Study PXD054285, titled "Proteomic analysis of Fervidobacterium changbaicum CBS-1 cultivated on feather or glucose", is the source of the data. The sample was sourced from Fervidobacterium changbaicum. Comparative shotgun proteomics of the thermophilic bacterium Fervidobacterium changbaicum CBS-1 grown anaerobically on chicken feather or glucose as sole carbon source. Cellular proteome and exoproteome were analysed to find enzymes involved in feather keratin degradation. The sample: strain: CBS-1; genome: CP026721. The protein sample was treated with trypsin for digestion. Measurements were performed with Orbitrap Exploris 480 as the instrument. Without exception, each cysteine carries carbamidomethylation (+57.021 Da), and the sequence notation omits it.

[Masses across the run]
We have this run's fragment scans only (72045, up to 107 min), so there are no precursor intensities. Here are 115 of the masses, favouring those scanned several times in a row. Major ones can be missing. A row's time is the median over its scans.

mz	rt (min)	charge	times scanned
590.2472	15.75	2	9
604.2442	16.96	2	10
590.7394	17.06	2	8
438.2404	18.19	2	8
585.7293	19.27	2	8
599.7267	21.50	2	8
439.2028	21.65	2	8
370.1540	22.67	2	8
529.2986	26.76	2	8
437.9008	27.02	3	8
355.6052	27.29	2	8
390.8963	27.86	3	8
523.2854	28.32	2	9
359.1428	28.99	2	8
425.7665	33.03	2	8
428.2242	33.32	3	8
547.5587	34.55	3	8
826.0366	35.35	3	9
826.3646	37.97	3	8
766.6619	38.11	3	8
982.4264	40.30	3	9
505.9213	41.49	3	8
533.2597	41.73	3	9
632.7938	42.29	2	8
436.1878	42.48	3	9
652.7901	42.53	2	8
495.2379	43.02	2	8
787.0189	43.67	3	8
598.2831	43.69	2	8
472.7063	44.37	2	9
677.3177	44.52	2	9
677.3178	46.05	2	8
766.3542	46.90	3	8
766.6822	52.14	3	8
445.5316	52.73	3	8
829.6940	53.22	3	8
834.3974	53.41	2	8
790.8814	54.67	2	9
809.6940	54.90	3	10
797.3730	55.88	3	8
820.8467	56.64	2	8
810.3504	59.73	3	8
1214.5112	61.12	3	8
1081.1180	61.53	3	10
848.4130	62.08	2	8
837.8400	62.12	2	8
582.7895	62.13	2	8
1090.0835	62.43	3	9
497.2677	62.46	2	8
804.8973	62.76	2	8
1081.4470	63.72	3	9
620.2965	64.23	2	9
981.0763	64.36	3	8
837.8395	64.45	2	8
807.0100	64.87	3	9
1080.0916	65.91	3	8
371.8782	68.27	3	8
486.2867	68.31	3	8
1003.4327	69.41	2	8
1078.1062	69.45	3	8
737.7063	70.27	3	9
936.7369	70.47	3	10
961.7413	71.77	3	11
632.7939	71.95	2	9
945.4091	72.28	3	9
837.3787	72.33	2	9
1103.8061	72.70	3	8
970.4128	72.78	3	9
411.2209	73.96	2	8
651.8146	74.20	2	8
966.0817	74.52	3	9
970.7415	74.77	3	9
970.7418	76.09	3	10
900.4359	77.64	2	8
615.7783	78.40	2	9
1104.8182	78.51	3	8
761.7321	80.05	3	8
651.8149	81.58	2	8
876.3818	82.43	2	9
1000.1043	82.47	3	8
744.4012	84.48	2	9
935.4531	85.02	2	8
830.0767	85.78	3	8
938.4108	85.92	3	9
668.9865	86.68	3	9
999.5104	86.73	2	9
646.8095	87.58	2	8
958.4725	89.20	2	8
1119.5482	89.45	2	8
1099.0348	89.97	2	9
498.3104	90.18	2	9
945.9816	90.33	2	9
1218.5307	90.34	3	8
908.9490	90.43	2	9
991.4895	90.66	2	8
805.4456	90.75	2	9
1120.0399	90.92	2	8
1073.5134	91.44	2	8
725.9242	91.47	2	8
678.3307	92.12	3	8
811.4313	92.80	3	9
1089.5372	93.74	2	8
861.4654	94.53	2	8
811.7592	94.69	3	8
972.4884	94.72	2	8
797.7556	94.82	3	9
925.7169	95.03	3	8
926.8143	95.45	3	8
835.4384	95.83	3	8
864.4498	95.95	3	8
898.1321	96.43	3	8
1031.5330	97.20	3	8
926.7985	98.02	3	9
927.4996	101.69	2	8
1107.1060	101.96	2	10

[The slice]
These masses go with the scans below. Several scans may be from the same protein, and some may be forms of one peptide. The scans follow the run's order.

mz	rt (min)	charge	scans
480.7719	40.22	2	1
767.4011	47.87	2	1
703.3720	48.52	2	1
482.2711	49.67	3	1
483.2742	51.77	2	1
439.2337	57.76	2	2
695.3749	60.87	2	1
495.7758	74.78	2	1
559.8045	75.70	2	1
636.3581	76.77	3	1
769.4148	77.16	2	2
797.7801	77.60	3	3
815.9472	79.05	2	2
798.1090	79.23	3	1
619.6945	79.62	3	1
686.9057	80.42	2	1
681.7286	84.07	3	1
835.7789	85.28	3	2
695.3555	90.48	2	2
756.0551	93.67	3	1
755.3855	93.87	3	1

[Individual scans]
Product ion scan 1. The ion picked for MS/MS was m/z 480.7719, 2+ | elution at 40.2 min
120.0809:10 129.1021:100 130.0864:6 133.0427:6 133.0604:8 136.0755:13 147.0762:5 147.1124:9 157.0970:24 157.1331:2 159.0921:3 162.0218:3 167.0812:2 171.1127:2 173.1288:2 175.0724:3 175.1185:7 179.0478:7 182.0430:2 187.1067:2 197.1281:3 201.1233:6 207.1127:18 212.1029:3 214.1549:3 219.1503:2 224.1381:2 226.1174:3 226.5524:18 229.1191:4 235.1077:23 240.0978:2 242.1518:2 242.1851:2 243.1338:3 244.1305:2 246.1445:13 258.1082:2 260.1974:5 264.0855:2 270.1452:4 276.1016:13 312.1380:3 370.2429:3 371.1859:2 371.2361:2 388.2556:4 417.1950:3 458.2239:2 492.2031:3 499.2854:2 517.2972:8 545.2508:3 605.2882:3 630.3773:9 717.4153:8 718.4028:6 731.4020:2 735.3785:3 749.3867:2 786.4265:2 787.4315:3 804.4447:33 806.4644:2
Ions assigned: 147.1124 (y1) | 260.1974 (y2) | 388.2556 (y3) | 517.2972 (y4) | 630.3773 (y5) | 717.4153 (y6) | 804.4447 (y7) | 157.0970 (b2) | 244.1305 (b3) | 130.0864 (y1-NH3) | 242.1851 (y2-H2O) | 370.2429 (y3-H2O) | 499.2854 (y4-H2O) | 786.4265 (y7-H2O) | 226.1174 (b3-H2O) | 129.1021 (a2) | 147.0762 (internal SS-CO) | 173.1288 (internal SL-CO) | 175.0724 (internal SS) | 187.1067 (internal VS) | 201.1233 (internal SL) | 214.1549 (internal QL-CO) | 240.0978 (internal EQ-H2O) | 242.1518 (internal QL) | 243.1338 (internal LE) | 258.1082 (internal EQ) | 417.1950 (internal SSLE) | 458.2239 (internal SLEQ)
Sequence: GVSSLEQLK (confidence 99%)

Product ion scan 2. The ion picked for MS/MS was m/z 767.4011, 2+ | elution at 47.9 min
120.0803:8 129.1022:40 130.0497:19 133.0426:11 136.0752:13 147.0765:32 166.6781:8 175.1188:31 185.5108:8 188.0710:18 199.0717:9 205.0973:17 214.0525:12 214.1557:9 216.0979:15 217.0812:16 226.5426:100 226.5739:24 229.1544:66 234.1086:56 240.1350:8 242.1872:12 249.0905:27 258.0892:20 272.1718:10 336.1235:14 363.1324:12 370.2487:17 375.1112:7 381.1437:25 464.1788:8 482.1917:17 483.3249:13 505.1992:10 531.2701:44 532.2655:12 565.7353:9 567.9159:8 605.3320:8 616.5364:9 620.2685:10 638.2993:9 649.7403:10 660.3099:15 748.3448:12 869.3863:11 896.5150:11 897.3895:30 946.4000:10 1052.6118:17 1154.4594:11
Ions assigned: 147.0765 (y1) | 234.1086 (y2) | 381.1437 (y3) | 482.1917 (y4) | 242.1872 (b2) | 370.2487 (b3) | 483.3249 (b4) | 896.5150 (b8) | 1052.6118 (b10) | 130.0497 (y1-NH3) | 216.0979 (y2-H2O) | 217.0812 (y2-NH3) | 363.1324 (y3-H2O) | 464.1788 (y4-H2O) | 620.2685 (y6-H2O) | 336.1235 (internal TM[Oxidation]S)
Sequence: LKQIADNLGVTM[Oxidation]SQ (confidence 99%)

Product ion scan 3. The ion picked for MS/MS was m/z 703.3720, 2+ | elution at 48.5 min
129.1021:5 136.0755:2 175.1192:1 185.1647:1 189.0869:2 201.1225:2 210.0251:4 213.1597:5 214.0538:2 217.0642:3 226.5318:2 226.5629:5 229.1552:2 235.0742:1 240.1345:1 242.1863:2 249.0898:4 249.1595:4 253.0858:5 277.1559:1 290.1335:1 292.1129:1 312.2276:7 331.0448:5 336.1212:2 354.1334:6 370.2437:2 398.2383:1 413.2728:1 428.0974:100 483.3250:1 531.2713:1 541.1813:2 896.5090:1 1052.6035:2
Against scan 2, the neutral mass is about 128.06 Da lighter. Recurring here: that scan's b2, b3, b4, b8 and b10. Moved by the same mass: that scan's y3 to 253.0858 (y2 here), y4 to 354.1334 (y3 here).
Ions assigned: 253.0858 (y2) | 354.1334 (y3) | 242.1863 (b2) | 370.2437 (b3) | 483.3250 (b4) | 896.5090 (b8) | 1052.6035 (b10) | 189.0869 (y2-CH4SO) | 235.0742 (y2-H2O) | 290.1335 (y3-CH4SO) | 336.1212 (y3-H2O)
Sequence: LKQIADNLGVTM[Oxidation]S (confidence 90%)

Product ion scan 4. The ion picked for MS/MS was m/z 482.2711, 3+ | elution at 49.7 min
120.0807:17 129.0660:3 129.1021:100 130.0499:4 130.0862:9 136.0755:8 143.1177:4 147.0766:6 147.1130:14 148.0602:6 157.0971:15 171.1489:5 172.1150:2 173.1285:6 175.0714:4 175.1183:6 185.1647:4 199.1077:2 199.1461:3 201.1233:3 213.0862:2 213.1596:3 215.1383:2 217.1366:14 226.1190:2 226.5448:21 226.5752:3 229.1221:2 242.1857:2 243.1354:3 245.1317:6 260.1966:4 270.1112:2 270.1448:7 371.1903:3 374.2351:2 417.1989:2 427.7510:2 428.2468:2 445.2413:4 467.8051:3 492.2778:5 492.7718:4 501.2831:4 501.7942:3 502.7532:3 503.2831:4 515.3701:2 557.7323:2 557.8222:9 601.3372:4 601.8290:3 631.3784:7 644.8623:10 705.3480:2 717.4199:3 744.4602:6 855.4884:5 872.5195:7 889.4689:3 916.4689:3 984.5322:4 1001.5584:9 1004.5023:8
Compared with scan 1, this peptide measures about 484.26 Da heavier. The peaks in common include scan 1's b2, y1 and y2. Shifted by that mass: that scan's y3 to 872.5195 (y7 here), y4 to 1001.5584 (y8 here).
Ions assigned: 147.1130 (y1) | 260.1966 (y2) | 374.2351 (y3) | 503.2831 (y4) | 631.3784 (y5) | 744.4602 (y6) | 872.5195 (y7) | 1001.5584 (y8) | 501.2831 (y8²⁺) | 557.8222 (y9²⁺) | 601.3372 (y10²⁺) | 644.8623 (y11²⁺) | 157.0971 (b2) | 130.0862 (y1-NH3) | 242.1857 (y2-H2O) | 243.1354 (y4-H2O²⁺) | 855.4884 (y7-NH3) | 427.7510 (y7-H2O²⁺) | 428.2468 (y7-NH3²⁺) | 984.5322 (y8-NH3) | 492.2778 (y8-H2O²⁺) | 492.7718 (y8-NH3²⁺) | 226.1190 (b3-H2O) | 129.1021 (a2) | 147.0766 (internal SS-CO) | 173.1285 (internal SL-CO) | 175.0714 (internal SS) | 201.1233 (internal SL) | 371.1903 (internal LEQ) | 417.1989 (internal SSLE)
Sequence: GVSSLEQLKENIK (confidence 99%)

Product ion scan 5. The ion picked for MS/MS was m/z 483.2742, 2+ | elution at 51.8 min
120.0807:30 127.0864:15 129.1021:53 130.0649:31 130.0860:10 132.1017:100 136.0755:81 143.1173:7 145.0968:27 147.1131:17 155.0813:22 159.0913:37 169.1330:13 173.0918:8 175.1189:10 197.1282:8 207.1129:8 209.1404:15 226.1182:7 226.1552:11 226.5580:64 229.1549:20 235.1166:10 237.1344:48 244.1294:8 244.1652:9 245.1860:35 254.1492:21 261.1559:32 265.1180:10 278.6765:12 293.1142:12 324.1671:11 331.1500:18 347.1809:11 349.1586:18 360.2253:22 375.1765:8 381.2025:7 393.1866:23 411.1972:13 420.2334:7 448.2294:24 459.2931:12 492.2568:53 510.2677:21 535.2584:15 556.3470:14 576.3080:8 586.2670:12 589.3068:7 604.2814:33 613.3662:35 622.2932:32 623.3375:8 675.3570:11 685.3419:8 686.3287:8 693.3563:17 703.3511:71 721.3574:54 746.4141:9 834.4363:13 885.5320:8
Ions assigned: 132.1017 (y1) | 245.1860 (y2) | 349.1586 (b3) | 448.2294 (b4) | 535.2584 (b5) | 622.2932 (b6) | 721.3574 (b7) | 834.4363 (b8) | 331.1500 (b3-H2O) | 604.2814 (b6-H2O) | 703.3511 (b7-H2O) | 420.2334 (a4) | 324.1671 (internal HVS) | 411.1972 (internal HVSS)
Sequence: NPHVSSVIL (confidence 99%)

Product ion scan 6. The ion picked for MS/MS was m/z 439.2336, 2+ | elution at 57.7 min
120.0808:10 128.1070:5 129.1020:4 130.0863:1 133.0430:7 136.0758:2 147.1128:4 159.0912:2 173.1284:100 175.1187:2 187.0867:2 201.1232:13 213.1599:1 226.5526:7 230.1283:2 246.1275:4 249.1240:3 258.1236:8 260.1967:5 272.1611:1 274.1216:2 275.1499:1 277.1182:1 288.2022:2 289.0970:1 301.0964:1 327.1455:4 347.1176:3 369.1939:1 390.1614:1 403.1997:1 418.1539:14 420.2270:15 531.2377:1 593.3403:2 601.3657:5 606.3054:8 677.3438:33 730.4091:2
Ions assigned: 147.1128 (y1) | 260.1967 (y2) | 420.2270 (y3) | 606.3054 (y4) | 677.3438 (y5) | 201.1232 (b2) | 272.1611 (b3) | 129.1020 (y1-H2O) | 130.0863 (y1-NH3) | 403.1997 (y3-NH3) | 173.1284 (a2) | 230.1283 (internal AW-CO) | 246.1275 (internal CL-CO) | 258.1236 (internal AW) | 274.1216 (internal CL) | 347.1176 (internal WC) | 418.1539 (internal AWC) | 531.2377 (internal IAWC) | 133.0430 (immonium C(cam)) | 159.0912 (immonium W)
Sequence: SIAWCLK (confidence 98%)

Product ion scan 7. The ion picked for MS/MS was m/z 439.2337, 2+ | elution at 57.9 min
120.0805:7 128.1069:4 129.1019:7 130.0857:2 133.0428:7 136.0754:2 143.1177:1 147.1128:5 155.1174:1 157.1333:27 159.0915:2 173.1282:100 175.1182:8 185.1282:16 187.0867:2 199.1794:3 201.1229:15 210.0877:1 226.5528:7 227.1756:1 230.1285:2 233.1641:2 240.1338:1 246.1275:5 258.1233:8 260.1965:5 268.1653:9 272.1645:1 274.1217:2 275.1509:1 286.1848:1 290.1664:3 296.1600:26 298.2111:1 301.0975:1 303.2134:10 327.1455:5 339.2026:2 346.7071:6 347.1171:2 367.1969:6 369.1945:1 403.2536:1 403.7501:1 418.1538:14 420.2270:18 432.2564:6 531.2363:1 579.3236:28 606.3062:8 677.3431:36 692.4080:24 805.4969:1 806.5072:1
The same precursor as scan 6 and at about the same time. Shared peaks include scan 6's b2, y1, y2, y3, y4 and y5.
Ions assigned: 147.1128 (y1) | 260.1965 (y2) | 420.2270 (y3) | 606.3062 (y4) | 677.3431 (y5) | 201.1229 (b2) | 129.1019 (y1-H2O) | 130.0857 (y1-NH3) | 173.1282 (a2) | 157.1333 (internal IA-CO) | 185.1282 (internal IA) | 230.1285 (internal AW-CO) | 246.1275 (internal CL-CO) | 258.1233 (internal AW) | 274.1217 (internal CL) | 347.1171 (internal WC) | 418.1538 (internal AWC) | 531.2363 (internal IAWC) | 133.0428 (immonium C(cam)) | 159.0915 (immonium W)
Sequence: SIAWCLK (confidence 99%)

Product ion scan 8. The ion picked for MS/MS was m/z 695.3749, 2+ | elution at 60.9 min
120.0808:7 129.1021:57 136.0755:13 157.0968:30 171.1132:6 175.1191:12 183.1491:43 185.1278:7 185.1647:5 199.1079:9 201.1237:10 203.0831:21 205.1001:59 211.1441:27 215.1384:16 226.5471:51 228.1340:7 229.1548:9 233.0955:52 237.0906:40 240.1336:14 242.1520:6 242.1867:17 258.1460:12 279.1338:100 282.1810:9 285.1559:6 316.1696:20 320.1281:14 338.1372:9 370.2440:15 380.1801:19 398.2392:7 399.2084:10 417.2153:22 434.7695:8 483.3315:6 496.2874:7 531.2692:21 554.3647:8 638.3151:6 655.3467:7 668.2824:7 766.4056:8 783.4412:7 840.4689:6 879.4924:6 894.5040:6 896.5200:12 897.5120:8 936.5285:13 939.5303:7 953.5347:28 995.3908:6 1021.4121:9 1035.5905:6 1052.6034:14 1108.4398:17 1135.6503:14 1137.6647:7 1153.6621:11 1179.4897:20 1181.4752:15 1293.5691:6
Compared with scan 3, this peptide measures about 15.99 Da lighter. Shared peaks include scan 3's b2, b3, b4, b8 and b10. Moved by the same mass: that scan's y2 to 237.0906, y3 to 338.1372.
Ions assigned: 237.0906 (y2) | 338.1372 (y3) | 242.1867 (b2) | 370.2440 (b3) | 483.3315 (b4) | 554.3647 (b5) | 783.4412 (b7) | 896.5200 (b8) | 953.5347 (b9) | 1052.6034 (b10) | 1153.6621 (b11) | 320.1281 (y3-H2O) | 766.4056 (b7-NH3) | 879.4924 (b8-NH3) | 936.5285 (b9-NH3) | 1035.5905 (b10-NH3) | 1135.6503 (b11-H2O) | 240.1336 (internal GVT-H2O) | 258.1460 (internal GVT) | 285.1559 (internal NLG)
Sequence: LKQIADNLGVTMS (confidence 99%)

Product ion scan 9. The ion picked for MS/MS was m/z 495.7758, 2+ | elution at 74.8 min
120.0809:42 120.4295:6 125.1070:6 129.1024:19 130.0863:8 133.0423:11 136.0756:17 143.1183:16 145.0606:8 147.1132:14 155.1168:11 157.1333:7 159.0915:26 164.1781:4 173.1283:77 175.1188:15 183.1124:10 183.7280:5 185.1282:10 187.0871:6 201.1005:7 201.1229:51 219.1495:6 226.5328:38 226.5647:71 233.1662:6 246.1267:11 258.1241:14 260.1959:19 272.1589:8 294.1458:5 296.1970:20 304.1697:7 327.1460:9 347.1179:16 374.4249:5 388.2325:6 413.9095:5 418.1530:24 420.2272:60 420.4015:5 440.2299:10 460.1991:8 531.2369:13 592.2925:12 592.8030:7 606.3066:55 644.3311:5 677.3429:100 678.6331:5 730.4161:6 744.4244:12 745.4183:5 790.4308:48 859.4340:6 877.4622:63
Relative to scan 7, this peptide measures about 113.08 Da heavier. The peaks in common include scan 7's y1, y2, y3, y4 and y5.
Ions assigned: 147.1132 (y1) | 260.1959 (y2) | 420.2272 (y3) | 606.3066 (y4) | 677.3429 (y5) | 790.4308 (y6) | 877.4622 (y7) | 201.1229 (b2) | 129.1024 (y1-H2O) | 130.0863 (y1-NH3) | 183.1124 (b2-H2O) | 296.1970 (b3-H2O) | 173.1283 (a2) | 157.1333 (internal IA-CO) | 185.1282 (internal IA) | 258.1241 (internal AW) | 272.1589 (internal SIA) | 347.1179 (internal WC) | 418.1530 (internal AWC) | 460.1991 (internal WCL) | 531.2369 (internal IAWC) | 133.0423 (immonium C(cam)) | 159.0915 (immonium W)
Sequence: LSIAWCLK (confidence 99%)

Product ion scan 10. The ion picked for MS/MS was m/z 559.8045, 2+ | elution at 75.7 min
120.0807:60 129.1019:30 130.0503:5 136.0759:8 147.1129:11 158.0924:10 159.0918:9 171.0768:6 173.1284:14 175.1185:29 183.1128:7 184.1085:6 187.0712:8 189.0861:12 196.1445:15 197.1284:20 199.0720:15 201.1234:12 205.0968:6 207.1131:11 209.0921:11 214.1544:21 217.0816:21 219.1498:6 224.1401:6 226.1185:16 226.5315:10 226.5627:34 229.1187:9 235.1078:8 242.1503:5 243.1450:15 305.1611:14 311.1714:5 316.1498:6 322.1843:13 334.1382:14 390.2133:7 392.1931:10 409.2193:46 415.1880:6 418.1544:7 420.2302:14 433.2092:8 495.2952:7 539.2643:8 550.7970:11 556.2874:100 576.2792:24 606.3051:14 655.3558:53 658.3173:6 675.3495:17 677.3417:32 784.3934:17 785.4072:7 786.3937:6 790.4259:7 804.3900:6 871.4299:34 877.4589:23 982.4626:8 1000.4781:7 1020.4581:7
Against scan 9, the neutral mass is about 128.06 Da heavier. The peaks in common include that scan's y1, y3, y4, y5, y6 and y7.
Ions assigned: 147.1129 (y1) | 420.2302 (y3) | 606.3051 (y4) | 677.3417 (y5) | 790.4259 (y6) | 877.4589 (y7) | 242.1503 (b2) | 129.1019 (y1-H2O) | 224.1401 (b2-H2O) | 311.1714 (b3-H2O) | 495.2952 (b5-H2O) | 214.1544 (a2) | 550.7970 (prec-H2O²⁺) | 159.0918 (immonium W)
Sequence: QLSIAWCLK (confidence 99%)

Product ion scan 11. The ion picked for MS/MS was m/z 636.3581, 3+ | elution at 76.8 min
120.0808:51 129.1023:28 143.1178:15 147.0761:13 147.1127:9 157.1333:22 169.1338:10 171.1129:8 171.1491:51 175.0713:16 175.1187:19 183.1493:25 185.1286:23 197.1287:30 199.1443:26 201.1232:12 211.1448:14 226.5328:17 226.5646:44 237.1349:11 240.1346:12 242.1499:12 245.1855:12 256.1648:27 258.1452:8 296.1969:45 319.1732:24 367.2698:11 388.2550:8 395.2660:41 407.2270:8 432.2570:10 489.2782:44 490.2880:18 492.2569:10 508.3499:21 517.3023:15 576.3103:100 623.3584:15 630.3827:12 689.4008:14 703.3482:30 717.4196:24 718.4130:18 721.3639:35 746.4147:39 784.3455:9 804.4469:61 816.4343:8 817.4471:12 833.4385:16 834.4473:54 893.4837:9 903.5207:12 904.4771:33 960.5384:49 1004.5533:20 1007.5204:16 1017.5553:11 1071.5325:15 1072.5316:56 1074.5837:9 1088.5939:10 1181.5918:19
Against scan 1, this peptide measures about 946.52 Da heavier. The peaks in common include that scan's y1, y3, y4, y5, y6 and y7.
Ions assigned: 147.1127 (y1) | 388.2550 (y3) | 517.3023 (y4) | 630.3827 (y5) | 717.4196 (y6) | 804.4469 (y7) | 903.5207 (y8) | 960.5384 (y9) | 721.3639 (b7) | 834.4473 (b8) | 1004.5533 (b10) | 129.1023 (y1-H2O) | 703.3482 (b7-H2O) | 816.4343 (b8-H2O)
Sequence: NPHVSSVILGVSSLEQLK (confidence 99%)
Looks chimeric with: ALALADSLELTR, 2+, precursor 636.86. Ions: 175.1187 (y1) | 185.1286 (b2) | 256.1648 (b3) | 718.4130 (y6) | 833.4385 (y7) | 904.4771 (y8) | 1017.5553 (y9) | 1088.5939 (y10)

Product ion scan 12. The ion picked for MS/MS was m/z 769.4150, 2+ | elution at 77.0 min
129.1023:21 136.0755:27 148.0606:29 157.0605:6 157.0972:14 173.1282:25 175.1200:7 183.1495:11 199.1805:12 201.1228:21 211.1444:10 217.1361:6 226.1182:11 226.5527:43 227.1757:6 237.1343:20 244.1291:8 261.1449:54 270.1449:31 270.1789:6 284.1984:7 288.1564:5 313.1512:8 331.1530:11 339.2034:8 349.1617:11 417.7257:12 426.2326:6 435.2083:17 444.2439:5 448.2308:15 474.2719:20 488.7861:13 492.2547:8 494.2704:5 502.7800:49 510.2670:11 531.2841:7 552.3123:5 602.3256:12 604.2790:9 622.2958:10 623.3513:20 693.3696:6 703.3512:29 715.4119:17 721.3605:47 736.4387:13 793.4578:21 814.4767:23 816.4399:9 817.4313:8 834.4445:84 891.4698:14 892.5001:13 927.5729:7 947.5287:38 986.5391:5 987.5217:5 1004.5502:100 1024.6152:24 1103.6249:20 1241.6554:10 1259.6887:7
Compared with scan 11, this peptide measures about 369.24 Da lighter. Shared peaks include scan 11's b7, b8 and b10. Moved by the same mass: scan 11's y4 to 148.0606 (y1 here), y5 to 261.1449 (y2 here), y7 to 435.2083 (y4 here).
Ions assigned: 148.0606 (y1) | 261.1449 (y2) | 435.2083 (y4) | 349.1617 (b3) | 448.2308 (b4) | 622.2958 (b6) | 721.3605 (b7) | 834.4445 (b8) | 417.7257 (b8²⁺) | 947.5287 (b9) | 474.2719 (b9²⁺) | 1004.5502 (b10) | 502.7800 (b10²⁺) | 1103.6249 (b11) | 552.3123 (b11²⁺) | 331.1530 (b3-H2O) | 604.2790 (b6-H2O) | 703.3512 (b7-H2O) | 816.4399 (b8-H2O) | 817.4313 (b8-NH3) | 986.5391 (b10-H2O) | 987.5217 (b10-NH3) | 494.2704 (b10-NH3²⁺) | 1259.6887 (b13-H2O) | 693.3696 (a7) | 129.1023 (internal GV-CO) | 157.0972 (internal GV) | 173.1282 (internal SL-CO) | 199.1805 (internal IL-CO) | 201.1228 (internal SL) | 226.1182 (internal GVS-H2O) | 227.1757 (internal IL) | 237.1343 (internal HV) | 244.1291 (internal GVS) | 270.1449 (internal SSL-H2O) | 270.1789 (internal LGV) | 284.1984 (internal ILG) | 288.1564 (internal SSL)
Sequence: NPHVSSVILGVSSLE (confidence 99%)

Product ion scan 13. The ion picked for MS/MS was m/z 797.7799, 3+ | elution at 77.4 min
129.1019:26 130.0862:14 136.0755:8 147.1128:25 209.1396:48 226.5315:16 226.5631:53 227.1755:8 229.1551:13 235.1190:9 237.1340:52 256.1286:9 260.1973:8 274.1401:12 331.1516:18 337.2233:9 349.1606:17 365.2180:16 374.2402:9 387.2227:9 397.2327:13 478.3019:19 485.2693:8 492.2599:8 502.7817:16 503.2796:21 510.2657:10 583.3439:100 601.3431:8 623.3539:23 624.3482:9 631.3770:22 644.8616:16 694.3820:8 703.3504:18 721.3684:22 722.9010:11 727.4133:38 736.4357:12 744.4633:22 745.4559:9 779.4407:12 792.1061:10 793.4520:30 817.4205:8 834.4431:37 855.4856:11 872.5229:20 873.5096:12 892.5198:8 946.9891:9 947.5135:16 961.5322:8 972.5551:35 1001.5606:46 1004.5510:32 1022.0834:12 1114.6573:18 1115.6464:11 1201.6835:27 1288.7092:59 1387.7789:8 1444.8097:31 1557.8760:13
Compared with scan 11, this peptide measures about 484.27 Da heavier. Recurring here: that scan's b7, b8, b10 and y1. Moved by the same mass: scan 11's y3 to 872.5229 (y7 here), y4 to 1001.5606 (y8 here), y5 to 1114.6573 (y9 here), y6 to 1201.6835 (y10 here), y7 to 1288.7092 (y11 here).
Ions assigned: 147.1128 (y1) | 260.1973 (y2) | 374.2402 (y3) | 503.2796 (y4) | 631.3770 (y5) | 744.4633 (y6) | 872.5229 (y7) | 1001.5606 (y8) | 1114.6573 (y9) | 1201.6835 (y10) | 601.3431 (y10²⁺) | 1288.7092 (y11) | 644.8616 (y11²⁺) | 1387.7789 (y12) | 694.3820 (y12²⁺) | 1444.8097 (y13) | 722.9010 (y13²⁺) | 1557.8760 (y14) | 779.4407 (y14²⁺) | 972.5551 (y18²⁺) | 1022.0834 (y19²⁺) | 727.4133 (y20³⁺) | 349.1606 (b3) | 721.3684 (b7) | 834.4431 (b8) | 947.5135 (b9) | 1004.5510 (b10) | 502.7817 (b10²⁺) | 129.1019 (y1-H2O) | 130.0862 (y1-NH3) | 485.2693 (y4-H2O) | 855.4856 (y7-NH3) | 331.1516 (b3-H2O) | 703.3504 (b7-H2O) | 817.4205 (b8-NH3) | 792.1061 (prec-NH3³⁺) | 209.1396 (internal HV-CO) | 227.1755 (internal IL) | 235.1190 (internal PH) | 237.1340 (internal HV) | 256.1286 (internal VSS-H2O) | 274.1401 (internal VSS) | 387.2227 (internal SSVI)
Sequence: NPHVSSVILGVSSLEQLKENIK (confidence 99%)

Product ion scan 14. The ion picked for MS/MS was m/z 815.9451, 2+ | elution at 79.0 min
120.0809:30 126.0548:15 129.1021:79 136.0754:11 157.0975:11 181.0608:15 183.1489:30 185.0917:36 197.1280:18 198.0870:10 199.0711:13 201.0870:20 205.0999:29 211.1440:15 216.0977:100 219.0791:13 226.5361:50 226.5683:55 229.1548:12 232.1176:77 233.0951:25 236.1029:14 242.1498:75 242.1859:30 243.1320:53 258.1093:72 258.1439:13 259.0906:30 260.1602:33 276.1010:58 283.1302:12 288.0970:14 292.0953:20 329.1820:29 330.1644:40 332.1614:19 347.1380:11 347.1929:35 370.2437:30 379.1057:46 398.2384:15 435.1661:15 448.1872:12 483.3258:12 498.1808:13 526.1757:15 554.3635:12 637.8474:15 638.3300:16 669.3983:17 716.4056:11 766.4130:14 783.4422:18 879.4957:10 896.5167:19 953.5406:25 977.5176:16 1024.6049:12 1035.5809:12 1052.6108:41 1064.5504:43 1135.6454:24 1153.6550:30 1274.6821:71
Relative to scan 8, the neutral mass is about 241.14 Da heavier. Recurring here: scan 8's b3, b4, b5, b7, b8, b9, b10 and b11.
Ions assigned: 260.1602 (y2) | 347.1929 (y3) | 242.1859 (b2) | 370.2437 (b3) | 483.3258 (b4) | 554.3635 (b5) | 669.3983 (b6) | 783.4422 (b7) | 896.5167 (b8) | 953.5406 (b9) | 1052.6108 (b10) | 1153.6550 (b11) | 242.1498 (y2-H2O) | 243.1320 (y2-NH3) | 329.1820 (y3-H2O) | 330.1644 (y3-NH3) | 766.4130 (b7-NH3) | 879.4957 (b8-NH3) | 1035.5809 (b10-NH3) | 1135.6454 (b11-H2O) | 258.1439 (internal GVT) | 332.1614 (internal VTM) | 347.1380 (internal MSQ) | 448.1872 (internal TMSQ)
Sequence: LKQIADNLGVTMSQL (confidence 99%)

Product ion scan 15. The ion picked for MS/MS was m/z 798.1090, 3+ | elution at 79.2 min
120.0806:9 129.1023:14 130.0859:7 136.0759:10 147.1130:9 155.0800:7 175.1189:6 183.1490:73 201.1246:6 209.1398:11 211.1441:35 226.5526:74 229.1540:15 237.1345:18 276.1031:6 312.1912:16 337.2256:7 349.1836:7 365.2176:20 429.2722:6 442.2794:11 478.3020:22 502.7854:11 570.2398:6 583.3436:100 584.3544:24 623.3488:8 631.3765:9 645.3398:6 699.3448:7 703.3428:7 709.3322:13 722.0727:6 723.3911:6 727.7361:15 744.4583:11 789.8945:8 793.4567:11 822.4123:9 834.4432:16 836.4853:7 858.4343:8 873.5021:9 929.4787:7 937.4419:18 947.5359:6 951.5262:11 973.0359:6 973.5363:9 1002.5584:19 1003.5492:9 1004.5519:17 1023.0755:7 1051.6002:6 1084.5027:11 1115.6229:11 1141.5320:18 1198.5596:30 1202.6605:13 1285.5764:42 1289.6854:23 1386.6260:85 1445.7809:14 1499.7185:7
Relative to scan 13, this peptide measures about 0.99 Da heavier. Shared peaks include scan 13's b8, b10, b10²⁺, y1, y5 and y6. Moved by the same mass: scan 13's y7 to 873.5021, y8 to 1002.5584, y9 to 1115.6229, y10 to 1202.6605, y11 to 1289.6854.
Ions assigned: 147.1130 (y1) | 631.3765 (y5) | 744.4583 (y6) | 873.5021 (y7) | 1002.5584 (y8) | 1115.6229 (y9) | 1202.6605 (y10) | 1289.6854 (y11) | 645.3398 (y11²⁺) | 1445.7809 (y13) | 723.3911 (y13²⁺) | 836.4853 (y15²⁺) | 973.0359 (y18²⁺) | 727.7361 (y20³⁺) | 834.4432 (b8) | 947.5359 (b9) | 1004.5519 (b10) | 502.7854 (b10²⁺) | 129.1023 (y1-H2O) | 130.0859 (y1-NH3) | 703.3428 (b7-H2O) | 973.5363 (y18²⁺ iso1)
Sequence: NPHVSSVILGVSSLEQ[Deamidated]LKENIK (confidence 98%)

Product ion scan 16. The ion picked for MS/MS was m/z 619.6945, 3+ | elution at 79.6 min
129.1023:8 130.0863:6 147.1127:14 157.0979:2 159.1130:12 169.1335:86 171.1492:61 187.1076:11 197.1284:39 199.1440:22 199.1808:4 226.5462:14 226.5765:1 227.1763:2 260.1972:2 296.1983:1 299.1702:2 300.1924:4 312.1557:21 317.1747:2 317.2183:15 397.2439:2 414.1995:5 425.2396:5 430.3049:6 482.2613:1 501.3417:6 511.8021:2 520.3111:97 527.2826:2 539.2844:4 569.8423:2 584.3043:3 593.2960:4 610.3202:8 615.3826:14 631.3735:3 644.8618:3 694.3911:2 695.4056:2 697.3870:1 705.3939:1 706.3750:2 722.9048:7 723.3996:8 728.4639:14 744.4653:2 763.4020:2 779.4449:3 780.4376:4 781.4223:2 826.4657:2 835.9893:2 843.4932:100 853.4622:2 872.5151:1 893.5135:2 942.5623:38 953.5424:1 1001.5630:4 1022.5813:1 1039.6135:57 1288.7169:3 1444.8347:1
Relative to scan 4, the neutral mass is about 412.27 Da heavier. Shared peaks include scan 4's y1, y2, y5, y6, y7, y8 and y11²⁺.
Ions assigned: 147.1127 (y1) | 260.1972 (y2) | 631.3735 (y5) | 744.4653 (y6) | 872.5151 (y7) | 1001.5630 (y8) | 1288.7169 (y11) | 644.8618 (y11²⁺) | 694.3911 (y12²⁺) | 722.9048 (y13²⁺) | 779.4449 (y14²⁺) | 835.9893 (y15²⁺) | 187.1076 (b2) | 300.1924 (b3) | 129.1023 (y1-H2O) | 130.0863 (y1-NH3) | 159.1130 (a2)
Sequence: SVILGVSSLEQLKENIK (confidence 90%)

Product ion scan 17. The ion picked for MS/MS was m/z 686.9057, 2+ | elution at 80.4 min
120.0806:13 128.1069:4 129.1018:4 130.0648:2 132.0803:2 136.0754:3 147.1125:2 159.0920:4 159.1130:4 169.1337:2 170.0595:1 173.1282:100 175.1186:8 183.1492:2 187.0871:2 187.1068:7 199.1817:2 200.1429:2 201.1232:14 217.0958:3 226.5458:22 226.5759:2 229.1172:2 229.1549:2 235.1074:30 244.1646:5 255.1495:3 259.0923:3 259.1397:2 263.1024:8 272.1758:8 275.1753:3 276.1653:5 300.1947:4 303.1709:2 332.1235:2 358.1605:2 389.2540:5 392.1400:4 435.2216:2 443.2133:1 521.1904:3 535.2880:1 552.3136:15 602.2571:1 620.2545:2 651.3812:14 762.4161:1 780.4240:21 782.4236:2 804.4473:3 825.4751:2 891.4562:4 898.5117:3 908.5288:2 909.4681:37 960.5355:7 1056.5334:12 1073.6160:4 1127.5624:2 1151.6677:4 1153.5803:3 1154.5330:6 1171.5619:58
Ions assigned: 147.1125 (y1) | 804.4473 (y7) | 960.5355 (y9) | 1073.6160 (y10) | 187.1068 (b2) | 300.1947 (b3) | 129.1018 (y1-H2O) | 159.1130 (a2)
Sequence: SVILGVSSLEQLK (confidence 45%)

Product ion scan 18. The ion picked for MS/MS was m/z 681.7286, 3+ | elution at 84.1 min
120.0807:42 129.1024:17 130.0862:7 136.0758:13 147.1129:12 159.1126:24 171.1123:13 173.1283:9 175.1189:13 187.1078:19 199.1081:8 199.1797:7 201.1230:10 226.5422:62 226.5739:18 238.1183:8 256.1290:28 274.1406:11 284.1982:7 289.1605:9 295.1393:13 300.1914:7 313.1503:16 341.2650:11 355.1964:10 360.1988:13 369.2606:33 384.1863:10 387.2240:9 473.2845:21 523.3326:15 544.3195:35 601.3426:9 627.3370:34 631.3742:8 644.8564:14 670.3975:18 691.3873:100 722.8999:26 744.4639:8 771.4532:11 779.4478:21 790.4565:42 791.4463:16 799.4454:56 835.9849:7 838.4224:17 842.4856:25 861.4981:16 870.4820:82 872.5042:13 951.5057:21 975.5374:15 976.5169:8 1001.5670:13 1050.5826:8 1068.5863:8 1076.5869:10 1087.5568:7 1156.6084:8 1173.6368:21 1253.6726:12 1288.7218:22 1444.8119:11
Compared with scan 16, this peptide measures about 186.10 Da heavier. The peaks in common include scan 16's y6, y7, y8, y11, y11²⁺, y13²⁺, y14²⁺ and y15²⁺.
Ions assigned: 147.1129 (y1) | 631.3742 (y5) | 744.4639 (y6) | 872.5042 (y7) | 1001.5670 (y8) | 601.3426 (y10²⁺) | 1288.7218 (y11) | 644.8564 (y11²⁺) | 1444.8119 (y13) | 722.8999 (y13²⁺) | 779.4478 (y14²⁺) | 835.9849 (y15²⁺) | 187.1078 (b2) | 274.1406 (b3) | 842.4856 (b9) | 129.1024 (y1-H2O) | 130.0862 (y1-NH3) | 256.1290 (b3-H2O) | 355.1964 (b4-H2O) | 159.1126 (a2) | 284.1982 (internal ILG) | 300.1914 (internal SVI) | 387.2240 (internal SSVI)
Sequence: VSSVILGVSSLEQLKENIK (confidence 99%)

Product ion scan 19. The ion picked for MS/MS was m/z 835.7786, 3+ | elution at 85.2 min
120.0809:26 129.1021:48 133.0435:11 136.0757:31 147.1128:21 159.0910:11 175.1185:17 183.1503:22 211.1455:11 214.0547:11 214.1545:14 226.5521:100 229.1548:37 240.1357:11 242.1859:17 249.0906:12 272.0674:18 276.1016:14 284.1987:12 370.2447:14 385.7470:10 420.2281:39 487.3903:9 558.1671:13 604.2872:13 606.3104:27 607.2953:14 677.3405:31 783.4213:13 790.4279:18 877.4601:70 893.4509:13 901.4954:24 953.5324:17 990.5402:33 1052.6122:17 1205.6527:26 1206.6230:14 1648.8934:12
Relative to scan 2, the neutral mass is about 971.53 Da heavier. Recurring here: scan 2's b2, b3 and b10. Moved by the same mass: that scan's y2 to 1205.6527 (y10 here).
Ions assigned: 147.1128 (y1) | 420.2281 (y3) | 606.3104 (y4) | 677.3405 (y5) | 790.4279 (y6) | 877.4601 (y7) | 990.5402 (y8) | 1205.6527 (y10) | 242.1859 (b2) | 370.2447 (b3) | 953.5324 (b9) | 1052.6122 (b10) | 129.1021 (y1-H2O) | 249.0906 (internal TM[Oxidation]) | 133.0435 (immonium C(cam)) | 159.0910 (immonium W)
Sequence: LKQIADNLGVTM[Oxidation]SQLSIAWCLK (confidence 99%)

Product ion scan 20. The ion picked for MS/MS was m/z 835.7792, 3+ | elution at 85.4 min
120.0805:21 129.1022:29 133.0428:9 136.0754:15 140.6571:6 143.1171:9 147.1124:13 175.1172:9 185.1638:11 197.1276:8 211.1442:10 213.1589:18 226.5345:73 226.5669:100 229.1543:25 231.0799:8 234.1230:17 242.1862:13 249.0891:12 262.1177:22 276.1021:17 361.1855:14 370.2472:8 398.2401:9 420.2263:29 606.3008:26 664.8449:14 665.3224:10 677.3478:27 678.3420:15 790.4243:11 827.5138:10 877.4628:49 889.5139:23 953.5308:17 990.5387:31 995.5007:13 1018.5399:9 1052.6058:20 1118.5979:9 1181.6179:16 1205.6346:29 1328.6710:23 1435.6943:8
The same precursor as scan 19 and at about the same time. Shared peaks include scan 19's y1, y3, y4, y5, y6, y7, y8 and y10.
Ions assigned: 147.1124 (y1) | 420.2263 (y3) | 606.3008 (y4) | 677.3478 (y5) | 790.4243 (y6) | 877.4628 (y7) | 990.5387 (y8) | 1118.5979 (y9) | 1205.6346 (y10) | 242.1862 (b2) | 370.2472 (b3) | 953.5308 (b9) | 1052.6058 (b10) | 129.1022 (y1-H2O) | 1435.6943 (y12-H2O) | 133.0428 (immonium C(cam))
Sequence: LKQIADNLGVTM[Oxidation]SQLSIAWCLK (confidence 99%)

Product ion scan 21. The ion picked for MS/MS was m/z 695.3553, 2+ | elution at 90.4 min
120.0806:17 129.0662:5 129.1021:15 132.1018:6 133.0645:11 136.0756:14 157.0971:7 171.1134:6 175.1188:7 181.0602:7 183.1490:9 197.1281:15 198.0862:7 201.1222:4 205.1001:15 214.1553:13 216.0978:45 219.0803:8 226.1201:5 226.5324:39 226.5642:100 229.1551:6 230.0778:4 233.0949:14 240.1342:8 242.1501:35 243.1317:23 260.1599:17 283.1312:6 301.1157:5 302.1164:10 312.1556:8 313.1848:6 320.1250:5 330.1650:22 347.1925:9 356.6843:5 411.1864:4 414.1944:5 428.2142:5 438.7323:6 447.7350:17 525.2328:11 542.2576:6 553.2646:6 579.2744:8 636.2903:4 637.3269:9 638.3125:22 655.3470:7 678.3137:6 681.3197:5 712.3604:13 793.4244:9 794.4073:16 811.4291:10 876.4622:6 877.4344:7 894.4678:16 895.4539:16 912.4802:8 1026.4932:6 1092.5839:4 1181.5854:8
Compared with scan 14, the neutral mass is about 241.18 Da lighter. Recurring here: that scan's y2 and y3. Shifted by that mass: scan 14's b4 to 242.1501 (b2 here), b5 to 313.1848 (b3 here), b6 to 428.2142 (b4 here), b7 to 542.2576 (b5 here), b8 to 655.3470 (b6 here).
Ions assigned: 132.1018 (y1) | 260.1599 (y2) | 347.1925 (y3) | 579.2744 (y5) | 242.1501 (b2) | 313.1848 (b3) | 428.2142 (b4) | 542.2576 (b5) | 655.3470 (b6) | 712.3604 (b7) | 811.4291 (b8) | 912.4802 (b9) | 243.1317 (y2-NH3) | 330.1650 (y3-NH3) | 411.1864 (b4-NH3) | 525.2328 (b5-NH3) | 637.3269 (b6-H2O) | 638.3125 (b6-NH3) | 793.4244 (b8-H2O) | 794.4073 (b8-NH3) | 894.4678 (b9-H2O) | 895.4539 (b9-NH3) | 1026.4932 (b10-NH3) | 214.1553 (a2) | 301.1157 (internal ADN) | 302.1164 (internal TMS-H2O) | 320.1250 (internal TMS)
Sequence: QIADNLGVTMSQL (confidence 99%)

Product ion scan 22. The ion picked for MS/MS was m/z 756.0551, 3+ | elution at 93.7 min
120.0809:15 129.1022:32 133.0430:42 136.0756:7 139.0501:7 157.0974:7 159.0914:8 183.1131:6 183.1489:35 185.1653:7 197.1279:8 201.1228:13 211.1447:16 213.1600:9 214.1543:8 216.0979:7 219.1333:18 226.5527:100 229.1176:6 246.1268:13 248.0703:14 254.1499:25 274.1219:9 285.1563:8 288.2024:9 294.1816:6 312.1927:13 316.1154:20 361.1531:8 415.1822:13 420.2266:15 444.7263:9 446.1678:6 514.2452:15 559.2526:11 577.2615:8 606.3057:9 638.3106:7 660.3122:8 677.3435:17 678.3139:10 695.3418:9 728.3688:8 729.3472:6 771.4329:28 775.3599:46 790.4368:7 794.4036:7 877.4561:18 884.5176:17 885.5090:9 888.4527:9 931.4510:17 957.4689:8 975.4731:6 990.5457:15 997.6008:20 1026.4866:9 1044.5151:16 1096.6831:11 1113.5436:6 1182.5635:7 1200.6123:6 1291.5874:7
Ions assigned: 420.2266 (y3) | 606.3057 (y4) | 677.3435 (y5) | 790.4368 (y6) | 877.4561 (y7) | 990.5457 (y8) | 129.1022 (y1-H2O) | 660.3122 (y5-NH3) | 638.3106 (b6-NH3) | 695.3418 (b7-NH3) | 794.4036 (b8-NH3) | 214.1543 (a2) | 133.0430 (immonium C(cam)) | 159.0914 (immonium W)
Sequence: QIADNLGVTM[Oxidation]SQLSIAWCLK isolated at M+2 (confidence 90%)

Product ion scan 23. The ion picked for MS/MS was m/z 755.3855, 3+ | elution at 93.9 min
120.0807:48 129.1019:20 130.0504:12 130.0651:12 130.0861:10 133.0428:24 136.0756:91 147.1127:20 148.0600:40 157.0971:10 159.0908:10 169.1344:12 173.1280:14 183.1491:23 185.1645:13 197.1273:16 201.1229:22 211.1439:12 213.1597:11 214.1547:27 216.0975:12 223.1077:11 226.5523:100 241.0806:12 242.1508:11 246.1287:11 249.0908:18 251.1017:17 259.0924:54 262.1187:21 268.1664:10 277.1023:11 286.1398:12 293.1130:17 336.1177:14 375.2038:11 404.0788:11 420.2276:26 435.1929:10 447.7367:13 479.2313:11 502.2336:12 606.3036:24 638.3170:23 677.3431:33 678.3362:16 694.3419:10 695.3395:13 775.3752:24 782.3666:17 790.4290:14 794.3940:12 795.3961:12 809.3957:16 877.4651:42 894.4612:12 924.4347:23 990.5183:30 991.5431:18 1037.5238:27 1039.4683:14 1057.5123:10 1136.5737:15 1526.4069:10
Against scan 19, this peptide measures about 241.18 Da lighter. Shared peaks include scan 19's y1, y3, y4, y5, y6 and y7.
Ions assigned: 147.1127 (y1) | 420.2276 (y3) | 606.3036 (y4) | 677.3431 (y5) | 790.4290 (y6) | 877.4651 (y7) | 242.1508 (b2) | 129.1019 (y1-H2O) | 130.0861 (y1-NH3) | 638.3170 (b6-NH3) | 695.3395 (b7-NH3) | 894.4612 (b9-H2O) | 214.1547 (a2) | 435.1929 (internal VTM[Oxidation]S) | 133.0428 (immonium C(cam)) | 159.0908 (immonium W)
Sequence: QIADNLGVTM[Oxidation]SQLSIAWCLK (confidence 90%)

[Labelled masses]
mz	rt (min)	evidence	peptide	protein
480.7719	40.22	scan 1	GVSSLEQLK	Aldo/keto reductase (A0ABX5QQV1)
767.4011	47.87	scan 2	LKQIADNLGVTM[Oxidation]SQ	Aldo/keto reductase (A0ABX5QQV1)
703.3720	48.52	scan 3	LKQIADNLGVTM[Oxidation]S	Aldo/keto reductase (A0ABX5QQV1)
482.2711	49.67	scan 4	GVSSLEQLKENIK	Aldo/keto reductase (A0ABX5QQV1)
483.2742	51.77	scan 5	NPHVSSVIL	Aldo/keto reductase (A0ABX5QQV1)
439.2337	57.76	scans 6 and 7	SIAWCLK	Aldo/keto reductase (A0ABX5QQV1)
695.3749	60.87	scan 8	LKQIADNLGVTMS	Aldo/keto reductase (A0ABX5QQV1)
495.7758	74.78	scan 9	LSIAWCLK	Aldo/keto reductase (A0ABX5QQV1)
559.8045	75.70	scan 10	QLSIAWCLK	Aldo/keto reductase (A0ABX5QQV1)
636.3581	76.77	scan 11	NPHVSSVILGVSSLEQLK	Aldo/keto reductase (A0ABX5QQV1)
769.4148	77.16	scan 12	NPHVSSVILGVSSLE	Aldo/keto reductase (A0ABX5QQV1)
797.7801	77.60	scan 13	NPHVSSVILGVSSLEQLKENIK	Aldo/keto reductase (A0ABX5QQV1)
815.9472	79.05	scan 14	LKQIADNLGVTMSQL	Aldo/keto reductase (A0ABX5QQV1)
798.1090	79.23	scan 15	NPHVSSVILGVSSLEQ[Deamidated]LKENIK	Aldo/keto reductase (A0ABX5QQV1)
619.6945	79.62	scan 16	SVILGVSSLEQLKENIK	Aldo/keto reductase (A0ABX5QQV1)
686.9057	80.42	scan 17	SVILGVSSLEQLK (only a guess)	Aldo/keto reductase (A0ABX5QQV1), if the peptide is right
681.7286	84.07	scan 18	VSSVILGVSSLEQLKENIK	Aldo/keto reductase (A0ABX5QQV1)
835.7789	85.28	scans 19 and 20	LKQIADNLGVTM[Oxidation]SQLSIAWCLK	Aldo/keto reductase (A0ABX5QQV1)
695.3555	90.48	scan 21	QIADNLGVTMSQL	Aldo/keto reductase (A0ABX5QQV1)
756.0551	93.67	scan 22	QIADNLGVTM[Oxidation]SQLSIAWCLK isolated at M+2	Aldo/keto reductase (A0ABX5QQV1)
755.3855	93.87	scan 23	QIADNLGVTM[Oxidation]SQLSIAWCLK	Aldo/keto reductase (A0ABX5QQV1)

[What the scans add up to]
- Scans 1, 2, 3, 4, 5, 6, 7, 8, 9, 10, 11, 12, 13, 14, 15, 16, 18, 19, 20, 21, 22 and 23: 17 peptides of Aldo/keto reductase (CBS1_02535, A0ABX5QQV1). These scans cover residues 254-297 of its 317 residues. Scan 17 may belong here too.